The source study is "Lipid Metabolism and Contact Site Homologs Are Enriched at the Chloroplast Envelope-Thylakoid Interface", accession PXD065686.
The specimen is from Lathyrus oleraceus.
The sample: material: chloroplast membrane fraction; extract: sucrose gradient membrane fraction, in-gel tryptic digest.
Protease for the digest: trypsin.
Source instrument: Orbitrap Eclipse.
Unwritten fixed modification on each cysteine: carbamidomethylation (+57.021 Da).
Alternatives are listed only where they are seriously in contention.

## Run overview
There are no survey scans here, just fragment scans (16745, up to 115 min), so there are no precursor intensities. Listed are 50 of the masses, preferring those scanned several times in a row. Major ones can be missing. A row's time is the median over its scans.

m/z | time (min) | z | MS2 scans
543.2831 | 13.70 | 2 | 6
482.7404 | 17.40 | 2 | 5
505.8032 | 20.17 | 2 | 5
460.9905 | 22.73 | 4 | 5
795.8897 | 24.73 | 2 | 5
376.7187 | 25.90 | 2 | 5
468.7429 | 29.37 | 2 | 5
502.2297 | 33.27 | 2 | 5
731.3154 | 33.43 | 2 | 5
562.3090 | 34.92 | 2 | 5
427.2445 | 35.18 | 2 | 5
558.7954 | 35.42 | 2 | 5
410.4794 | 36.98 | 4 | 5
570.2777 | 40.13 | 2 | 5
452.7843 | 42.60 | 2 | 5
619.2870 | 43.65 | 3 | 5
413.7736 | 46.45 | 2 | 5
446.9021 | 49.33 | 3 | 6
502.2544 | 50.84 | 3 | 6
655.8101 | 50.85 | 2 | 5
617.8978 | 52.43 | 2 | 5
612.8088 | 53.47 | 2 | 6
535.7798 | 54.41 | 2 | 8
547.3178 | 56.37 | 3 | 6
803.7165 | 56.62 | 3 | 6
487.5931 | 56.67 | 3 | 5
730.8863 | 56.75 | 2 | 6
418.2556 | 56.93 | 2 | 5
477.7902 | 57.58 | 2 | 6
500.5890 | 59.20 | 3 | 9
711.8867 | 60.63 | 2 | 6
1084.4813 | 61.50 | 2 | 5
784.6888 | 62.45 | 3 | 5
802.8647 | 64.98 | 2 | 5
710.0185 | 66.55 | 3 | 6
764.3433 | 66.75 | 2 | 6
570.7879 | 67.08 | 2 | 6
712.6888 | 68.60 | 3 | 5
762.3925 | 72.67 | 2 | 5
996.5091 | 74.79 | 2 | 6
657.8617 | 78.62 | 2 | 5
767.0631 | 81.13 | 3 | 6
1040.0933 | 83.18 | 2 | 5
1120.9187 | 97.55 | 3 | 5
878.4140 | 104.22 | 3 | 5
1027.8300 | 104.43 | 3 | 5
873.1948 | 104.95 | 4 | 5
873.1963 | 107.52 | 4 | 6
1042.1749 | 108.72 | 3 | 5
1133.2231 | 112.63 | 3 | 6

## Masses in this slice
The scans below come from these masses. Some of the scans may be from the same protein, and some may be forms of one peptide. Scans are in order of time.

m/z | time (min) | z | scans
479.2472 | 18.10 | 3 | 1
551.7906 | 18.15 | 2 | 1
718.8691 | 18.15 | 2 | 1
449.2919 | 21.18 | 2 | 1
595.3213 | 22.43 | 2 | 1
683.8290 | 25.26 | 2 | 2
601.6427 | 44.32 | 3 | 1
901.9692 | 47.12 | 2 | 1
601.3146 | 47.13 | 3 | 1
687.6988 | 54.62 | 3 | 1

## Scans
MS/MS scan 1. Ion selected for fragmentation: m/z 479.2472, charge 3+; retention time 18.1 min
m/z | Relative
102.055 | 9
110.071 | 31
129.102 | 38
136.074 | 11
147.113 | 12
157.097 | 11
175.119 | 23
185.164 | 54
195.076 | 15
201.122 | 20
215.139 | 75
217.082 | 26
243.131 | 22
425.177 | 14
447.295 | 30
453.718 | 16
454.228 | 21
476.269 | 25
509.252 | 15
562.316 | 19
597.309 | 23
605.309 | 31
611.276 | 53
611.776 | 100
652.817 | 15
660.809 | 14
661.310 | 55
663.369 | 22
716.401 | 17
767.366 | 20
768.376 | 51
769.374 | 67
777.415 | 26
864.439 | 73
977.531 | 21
Assigned peaks:
102.06  immonium E
129.10  y1-H2O
147.11  y1
215.14  a2
243.13  b2
447.30  y4
562.32  y5
597.31  y11^2
652.82  y12-H2O^2
663.37  y6
777.42  y7
864.44  y8
977.53  y9
ID: LETDLSNTDTAKK, 99%

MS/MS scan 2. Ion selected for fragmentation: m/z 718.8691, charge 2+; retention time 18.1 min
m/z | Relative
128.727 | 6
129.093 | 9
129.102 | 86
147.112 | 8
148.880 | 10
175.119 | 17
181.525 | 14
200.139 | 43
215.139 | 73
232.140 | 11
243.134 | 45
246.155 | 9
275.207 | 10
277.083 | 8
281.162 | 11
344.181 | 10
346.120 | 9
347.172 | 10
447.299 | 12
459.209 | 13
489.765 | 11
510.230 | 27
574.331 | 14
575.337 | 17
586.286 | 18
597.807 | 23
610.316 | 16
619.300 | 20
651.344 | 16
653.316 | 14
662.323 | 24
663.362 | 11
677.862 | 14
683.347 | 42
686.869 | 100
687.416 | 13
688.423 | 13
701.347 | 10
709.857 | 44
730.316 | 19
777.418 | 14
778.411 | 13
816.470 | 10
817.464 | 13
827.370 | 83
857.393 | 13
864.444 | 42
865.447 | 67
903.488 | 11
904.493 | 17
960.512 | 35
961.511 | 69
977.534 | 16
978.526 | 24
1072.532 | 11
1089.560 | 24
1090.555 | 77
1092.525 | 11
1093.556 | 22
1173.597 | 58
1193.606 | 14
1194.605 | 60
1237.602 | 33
Assigned peaks:
129.10  y1-H2O
147.11  y1
215.14  a2
243.13  b2
275.21  y2
344.18  b3
447.30  y4
459.21  b4
653.32  y12-NH3^2
663.36  y6
709.86  prec-NH3^2
777.42  y7
857.39  b8-NH3
864.44  y8
865.45  y8 13C
960.51  y9-NH3
961.51  y9-NH3 13C
977.53  y9
1193.61  y11
1194.61  y11 13C
ID: LETDLSNTDTAKK selected as M+1, 99%

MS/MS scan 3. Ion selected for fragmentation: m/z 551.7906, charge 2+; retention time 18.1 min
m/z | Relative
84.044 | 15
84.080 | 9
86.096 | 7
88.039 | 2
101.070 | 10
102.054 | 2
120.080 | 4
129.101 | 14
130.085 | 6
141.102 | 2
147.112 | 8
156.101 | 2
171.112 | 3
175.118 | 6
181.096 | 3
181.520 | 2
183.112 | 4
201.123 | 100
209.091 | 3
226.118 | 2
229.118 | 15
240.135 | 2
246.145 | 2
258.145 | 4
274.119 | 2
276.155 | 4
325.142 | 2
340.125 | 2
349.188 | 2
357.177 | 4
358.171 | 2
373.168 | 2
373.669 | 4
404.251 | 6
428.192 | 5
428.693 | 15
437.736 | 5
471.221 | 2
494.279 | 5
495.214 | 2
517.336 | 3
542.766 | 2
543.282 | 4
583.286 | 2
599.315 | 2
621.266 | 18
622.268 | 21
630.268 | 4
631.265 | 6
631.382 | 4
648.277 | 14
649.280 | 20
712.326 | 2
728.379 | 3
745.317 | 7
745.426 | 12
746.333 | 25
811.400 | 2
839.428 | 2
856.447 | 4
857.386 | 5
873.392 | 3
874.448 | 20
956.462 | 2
Assigned peaks:
84.04  immonium E-H2O
84.08  immonium K-NH3
86.10  immonium L/I
88.04  a1
102.05  immonium E
129.10  y1-H2O
130.09  y1-NH3
147.11  y1
201.12  a2
229.12  b2
258.15  y2-H2O
276.16  y2
357.18  LEN internal
404.25  y3
437.74  y7^2
471.22  LENN internal
494.28  y8^2
517.34  y4
543.28  prec-NH3^2
631.38  y5
728.38  y6-NH3
745.43  y6
856.45  y7-H2O
874.45  y7
956.46  b8
ID: DLENNLKEK, 99%

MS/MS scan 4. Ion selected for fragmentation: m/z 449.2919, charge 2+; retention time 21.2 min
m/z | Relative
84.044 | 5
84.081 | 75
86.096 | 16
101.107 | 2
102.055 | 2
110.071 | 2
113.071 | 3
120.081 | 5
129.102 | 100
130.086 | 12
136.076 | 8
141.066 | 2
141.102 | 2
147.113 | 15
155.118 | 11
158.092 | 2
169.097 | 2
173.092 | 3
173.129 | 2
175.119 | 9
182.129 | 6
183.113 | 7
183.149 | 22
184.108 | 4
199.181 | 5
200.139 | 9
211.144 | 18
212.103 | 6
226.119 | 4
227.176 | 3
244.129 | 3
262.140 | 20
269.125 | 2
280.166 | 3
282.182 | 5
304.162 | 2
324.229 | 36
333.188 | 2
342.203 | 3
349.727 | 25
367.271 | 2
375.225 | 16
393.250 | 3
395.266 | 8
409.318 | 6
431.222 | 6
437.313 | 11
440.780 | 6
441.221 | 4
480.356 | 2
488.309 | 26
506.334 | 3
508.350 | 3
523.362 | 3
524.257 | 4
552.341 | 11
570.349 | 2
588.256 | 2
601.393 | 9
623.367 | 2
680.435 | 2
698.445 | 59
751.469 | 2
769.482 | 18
Assigned peaks:
84.08  immonium K-NH3
86.10  immonium L/I
101.11  a1
129.10  y1-H2O
130.09  y1-NH3
147.11  y1
182.13  b2-H2O
183.11  b2-NH3
200.14  b2
244.13  y2-H2O
262.14  y2
280.17  b3-NH3
282.18  API internal
324.23  PIL internal
342.20  LID internal
349.73  y6^2
375.23  y3
393.25  b4-NH3
395.27  APIL internal
437.31  PILI internal
440.78  prec-NH3^2
488.31  y4
506.33  b5-NH3
523.36  b5
552.34  PILID internal
601.39  y5
680.44  y6-H2O
698.45  y6
751.47  b7
769.48  y7
ID: KAPILIDK, 99%

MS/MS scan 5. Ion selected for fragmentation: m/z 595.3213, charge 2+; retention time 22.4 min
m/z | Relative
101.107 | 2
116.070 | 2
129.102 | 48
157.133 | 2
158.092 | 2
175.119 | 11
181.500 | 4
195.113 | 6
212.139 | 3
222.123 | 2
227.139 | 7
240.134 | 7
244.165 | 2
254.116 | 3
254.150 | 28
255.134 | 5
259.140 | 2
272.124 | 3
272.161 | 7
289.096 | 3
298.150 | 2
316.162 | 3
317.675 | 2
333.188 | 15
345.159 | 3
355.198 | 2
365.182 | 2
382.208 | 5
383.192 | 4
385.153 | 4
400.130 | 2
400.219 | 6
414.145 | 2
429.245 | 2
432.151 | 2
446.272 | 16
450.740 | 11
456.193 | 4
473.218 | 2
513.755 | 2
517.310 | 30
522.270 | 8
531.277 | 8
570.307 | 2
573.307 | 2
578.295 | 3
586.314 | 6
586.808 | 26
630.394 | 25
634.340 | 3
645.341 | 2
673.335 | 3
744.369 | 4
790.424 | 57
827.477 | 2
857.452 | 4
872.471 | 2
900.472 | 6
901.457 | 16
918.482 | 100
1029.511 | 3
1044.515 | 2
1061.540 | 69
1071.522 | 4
Assigned peaks:
101.11  a1
129.10  y1-H2O
316.16  y2-NH3
333.19  y2
429.25  y3-NH3
446.27  y3
513.76  b9-NH3^2
517.31  y4
522.27  b9^2
531.28  y9^2
586.31  prec-H2O^2
586.81  prec-NH3^2
673.34  b6
744.37  b7
857.45  b8
1044.52  y9-NH3
1061.54  y9
ID: KNPADFALWK, 95%

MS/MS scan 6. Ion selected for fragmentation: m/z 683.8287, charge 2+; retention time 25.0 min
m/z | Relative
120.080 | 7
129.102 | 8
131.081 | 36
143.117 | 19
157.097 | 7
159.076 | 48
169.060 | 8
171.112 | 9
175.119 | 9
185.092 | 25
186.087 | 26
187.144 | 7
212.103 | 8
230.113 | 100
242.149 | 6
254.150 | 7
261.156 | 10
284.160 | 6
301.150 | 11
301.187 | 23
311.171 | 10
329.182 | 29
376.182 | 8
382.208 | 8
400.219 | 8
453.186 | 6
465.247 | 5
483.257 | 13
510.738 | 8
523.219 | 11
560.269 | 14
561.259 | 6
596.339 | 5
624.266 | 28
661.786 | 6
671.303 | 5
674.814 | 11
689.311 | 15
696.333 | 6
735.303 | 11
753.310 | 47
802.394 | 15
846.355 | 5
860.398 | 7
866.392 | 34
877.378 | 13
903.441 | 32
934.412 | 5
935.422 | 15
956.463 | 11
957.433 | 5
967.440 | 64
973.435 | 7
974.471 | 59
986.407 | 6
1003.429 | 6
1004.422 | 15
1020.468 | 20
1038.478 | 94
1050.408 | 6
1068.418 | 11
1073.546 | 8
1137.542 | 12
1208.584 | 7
Assigned peaks:
129.10  y1-H2O
131.08  a2
143.12  AV-CO internal
159.08  b2
171.11  AV internal
212.10  b3-H2O
230.11  b3
242.15  AAV internal
261.16  y2
301.19  a4
311.17  b4-H2O
329.18  b4
376.18  y3
382.21  b5-H2O
400.22  b5
483.26  b6-H2O
510.74  y9-H2O^2
523.22  y4
560.27  y10-H2O^2
596.34  b7-H2O
624.27  y5
689.31  y6-CH4SO
735.30  y6-H2O
753.31  y6
802.39  y7-CH4SO
866.39  y7
903.44  y8-CH4SO
967.44  y8
1020.47  y9-H2O
1038.48  y9
1073.55  y10-CH4SO
1137.54  y10
1208.58  y11
ID: SAAVATIETM(+15.99)N(+0.98)NK, 85% / SAAVATIETM(+15.99)NN(+0.98)K, 10%

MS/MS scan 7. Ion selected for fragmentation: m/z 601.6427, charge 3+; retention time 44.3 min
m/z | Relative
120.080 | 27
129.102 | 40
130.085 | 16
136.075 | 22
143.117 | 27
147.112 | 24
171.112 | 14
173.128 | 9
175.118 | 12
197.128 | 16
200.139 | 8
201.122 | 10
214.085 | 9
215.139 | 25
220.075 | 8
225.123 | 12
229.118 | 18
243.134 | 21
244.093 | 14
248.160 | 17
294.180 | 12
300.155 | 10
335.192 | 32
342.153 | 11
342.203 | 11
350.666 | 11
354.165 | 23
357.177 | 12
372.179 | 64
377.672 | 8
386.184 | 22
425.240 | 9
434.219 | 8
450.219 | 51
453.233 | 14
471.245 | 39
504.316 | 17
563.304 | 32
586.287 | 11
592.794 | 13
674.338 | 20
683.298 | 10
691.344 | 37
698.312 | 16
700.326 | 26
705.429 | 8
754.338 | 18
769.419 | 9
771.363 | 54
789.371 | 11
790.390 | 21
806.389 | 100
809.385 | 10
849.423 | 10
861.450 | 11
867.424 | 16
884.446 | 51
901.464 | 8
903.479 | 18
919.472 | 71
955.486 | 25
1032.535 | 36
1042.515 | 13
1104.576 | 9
Assigned peaks:
129.10  y1-H2O
130.09  y1-NH3
147.11  y1
200.14  b2
201.12  ID-CO internal
229.12  ID internal
244.09  DQ internal
248.16  y2
335.19  y3
342.15  b6-NH3^2
342.20  LID internal
350.67  b6^2
357.18  IDQ internal
377.67  b7-NH3^2
386.18  b7^2
450.22  y4
563.30  y5
586.29  b5
674.34  y6-NH3
683.30  b6-NH3
700.33  b6
754.34  b7-NH3
771.36  b7
806.39  y7
867.42  b8-NH3
884.45  b8
901.46  y8-H2O
919.47  y8
ID: AKEEQNALIDQLN(+0.98)STK, 99%

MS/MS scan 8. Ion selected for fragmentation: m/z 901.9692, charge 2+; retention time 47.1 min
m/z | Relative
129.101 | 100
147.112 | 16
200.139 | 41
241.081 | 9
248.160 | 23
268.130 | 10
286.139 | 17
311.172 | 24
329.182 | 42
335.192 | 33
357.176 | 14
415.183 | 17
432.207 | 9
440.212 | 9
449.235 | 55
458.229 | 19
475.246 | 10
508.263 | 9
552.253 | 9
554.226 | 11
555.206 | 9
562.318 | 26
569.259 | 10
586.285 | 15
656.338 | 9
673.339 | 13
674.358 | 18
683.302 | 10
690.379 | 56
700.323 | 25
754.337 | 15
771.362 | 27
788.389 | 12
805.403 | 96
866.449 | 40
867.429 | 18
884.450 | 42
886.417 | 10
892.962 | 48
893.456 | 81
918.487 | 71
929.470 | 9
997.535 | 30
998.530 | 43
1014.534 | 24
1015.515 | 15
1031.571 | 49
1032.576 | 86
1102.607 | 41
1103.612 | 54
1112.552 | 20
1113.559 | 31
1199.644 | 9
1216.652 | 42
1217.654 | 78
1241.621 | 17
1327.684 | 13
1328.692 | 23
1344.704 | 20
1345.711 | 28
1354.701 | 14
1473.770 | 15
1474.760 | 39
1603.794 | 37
Assigned peaks:
129.10  y1-H2O
147.11  y1
200.14  b2
248.16  y2
311.17  b3-H2O
329.18  b3
335.19  y3
357.18  IDQ internal
432.21  y4-NH3
440.21  b4-H2O
449.24  y4
458.23  b4
562.32  y5
569.26  b5-NH3
586.29  b5
683.30  b6-NH3
690.38  y6
700.32  b6
754.34  b7-NH3
771.36  b7
805.40  y7
867.43  b8-NH3
884.45  b8
892.96  prec-NH3^2
893.46  prec-NH3^2 13C
918.49  y8
997.54  b9
998.53  b9 13C
1014.53  y9-NH3
1031.57  y9
1032.58  y9 13C
1102.61  y10
1103.61  y10 13C
1112.55  b10
1113.56  b10 13C
1216.65  y11
1217.65  y11 13C
1327.68  y12-NH3
1328.69  y12-NH3 13C
1344.70  y12
1345.71  y12 13C
ID: AKEEQNALIDQLNSTK selected as M+1, 99%

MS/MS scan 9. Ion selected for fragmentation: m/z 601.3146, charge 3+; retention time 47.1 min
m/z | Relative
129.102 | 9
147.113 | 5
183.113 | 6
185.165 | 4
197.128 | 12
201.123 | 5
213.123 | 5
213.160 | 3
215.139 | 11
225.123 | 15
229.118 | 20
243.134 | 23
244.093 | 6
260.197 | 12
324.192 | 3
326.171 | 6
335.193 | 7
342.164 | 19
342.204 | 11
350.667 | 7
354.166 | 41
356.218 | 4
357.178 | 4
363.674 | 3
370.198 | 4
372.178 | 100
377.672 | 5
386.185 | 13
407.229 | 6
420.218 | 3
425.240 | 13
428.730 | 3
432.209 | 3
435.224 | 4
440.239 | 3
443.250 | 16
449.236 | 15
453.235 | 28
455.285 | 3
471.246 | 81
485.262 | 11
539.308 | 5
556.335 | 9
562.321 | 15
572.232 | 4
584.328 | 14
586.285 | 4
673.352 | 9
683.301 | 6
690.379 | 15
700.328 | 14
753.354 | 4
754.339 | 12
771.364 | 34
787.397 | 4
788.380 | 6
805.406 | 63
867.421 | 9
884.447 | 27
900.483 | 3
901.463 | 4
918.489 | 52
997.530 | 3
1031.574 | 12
Against scan 7, this peptide measures about 0.98 Da lighter. Recurring here: scan 7's b5, b6, b6^2, b7, b7^2, b8, y1 and y3. Moved by the same mass: that scan's y4 to 449.24, y5 to 562.32, y7 to 805.41, y8 to 918.49.
Assigned peaks:
129.10  y1-H2O
147.11  y1
183.11  b2-NH3
201.12  ID-CO internal
225.12  y4^2
229.12  ID internal
244.09  DQ internal
335.19  y3
342.20  LID internal
350.67  b6^2
357.18  IDQ internal
377.67  b7-NH3^2
386.19  b7^2
432.21  y4-NH3
449.24  y4
562.32  y5
586.29  b5
673.35  y6-NH3
683.30  b6-NH3
690.38  y6
700.33  b6
753.35  b7-H2O
754.34  b7-NH3
771.36  b7
787.40  y7-H2O
788.38  y7-NH3
805.41  y7
867.42  b8-NH3
884.45  b8
900.48  y8-H2O
901.46  y8-NH3
918.49  y8
997.53  b9
1031.57  y9
ID: AKEEQNALIDQLNSTK, 99%

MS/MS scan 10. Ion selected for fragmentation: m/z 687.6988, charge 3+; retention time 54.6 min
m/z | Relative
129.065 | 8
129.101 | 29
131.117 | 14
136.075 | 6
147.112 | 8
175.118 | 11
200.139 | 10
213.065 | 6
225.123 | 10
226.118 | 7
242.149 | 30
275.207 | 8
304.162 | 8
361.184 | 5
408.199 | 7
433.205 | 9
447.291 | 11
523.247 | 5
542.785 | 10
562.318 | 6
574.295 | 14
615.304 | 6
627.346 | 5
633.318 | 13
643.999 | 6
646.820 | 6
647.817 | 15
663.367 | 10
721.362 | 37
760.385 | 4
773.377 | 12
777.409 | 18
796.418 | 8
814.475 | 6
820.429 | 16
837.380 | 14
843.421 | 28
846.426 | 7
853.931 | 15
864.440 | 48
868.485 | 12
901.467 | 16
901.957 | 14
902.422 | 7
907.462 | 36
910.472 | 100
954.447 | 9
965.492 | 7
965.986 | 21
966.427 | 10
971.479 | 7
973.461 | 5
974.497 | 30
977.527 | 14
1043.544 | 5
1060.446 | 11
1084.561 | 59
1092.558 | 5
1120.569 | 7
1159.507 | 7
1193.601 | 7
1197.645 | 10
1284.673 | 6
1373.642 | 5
Against scan 1, this peptide measures about 625.35 Da heavier. The peaks in common include that scan's y1, y4, y5, y6, y7, y8 and y9. Moved by the same mass: that scan's b2 to 868.49 (b7 here).
Assigned peaks:
129.10  y1-H2O
147.11  y1
200.14  AK internal
225.12  b2-NH3
242.15  b2
275.21  y2
447.29  y4
542.79  b9^2
562.32  y5
663.37  y6
760.39  y7-NH3
777.41  y7
796.42  y14^2
846.43  y8-H2O
853.93  y15^2
864.44  y8
868.49  b7
901.47  y16-H2O^2
901.96  y16-NH3^2
910.47  y16^2
965.49  y17-H2O^2
965.99  y17-NH3^2
974.50  y17^2
977.53  y9
1084.56  b9
1092.56  y10
1193.60  y11
1197.65  b10
1284.67  b11
ID: LQIDRLETDLSNTDTAKK, 99%

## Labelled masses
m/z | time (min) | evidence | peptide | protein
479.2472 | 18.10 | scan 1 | LETDLSNTDTAKK | MAR-binding filament-like protein 1-1 (A0A9D4ZZZ5)
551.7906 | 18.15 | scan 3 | DLENNLKEK | MAR-binding filament-like protein 1-1 (A0A9D4ZZZ5)
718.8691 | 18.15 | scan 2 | LETDLSNTDTAKK selected as M+1 | MAR-binding filament-like protein 1-1 (A0A9D4ZZZ5)
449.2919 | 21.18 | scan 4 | KAPILIDK | Translation initiation factor IF-2, chloroplastic (A0A9D4YJ53)
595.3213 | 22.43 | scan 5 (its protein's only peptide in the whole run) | KNPADFALWK | cysteine--tRNA ligase (A0A9D5AD93) (rests on one peptide)
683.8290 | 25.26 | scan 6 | SAAVATIETM(+15.99)N(+0.98)NK (site uncertain) | MAR-binding filament-like protein 1-1 (A0A9D4ZZZ5)
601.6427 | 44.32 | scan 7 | AKEEQNALIDQLN(+0.98)STK | MAR-binding filament-like protein 1-1 (A0A9D4ZZZ5)
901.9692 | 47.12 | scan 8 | AKEEQNALIDQLNSTK selected as M+1 | MAR-binding filament-like protein 1-1 (A0A9D4ZZZ5)
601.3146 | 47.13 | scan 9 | AKEEQNALIDQLNSTK | MAR-binding filament-like protein 1-1 (A0A9D4ZZZ5)
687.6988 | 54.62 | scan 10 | LQIDRLETDLSNTDTAKK | MAR-binding filament-like protein 1-1 (A0A9D4ZZZ5)

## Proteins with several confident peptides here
- Scans 1, 2, 3, 6, 7, 8, 9 and 10: 5 peptides of MAR-binding filament-like protein 1-1 (KIW84_074473, A0A9D4ZZZ5). These scans cover residues 248-260, 293-308 and 330-356 of its 829 residues.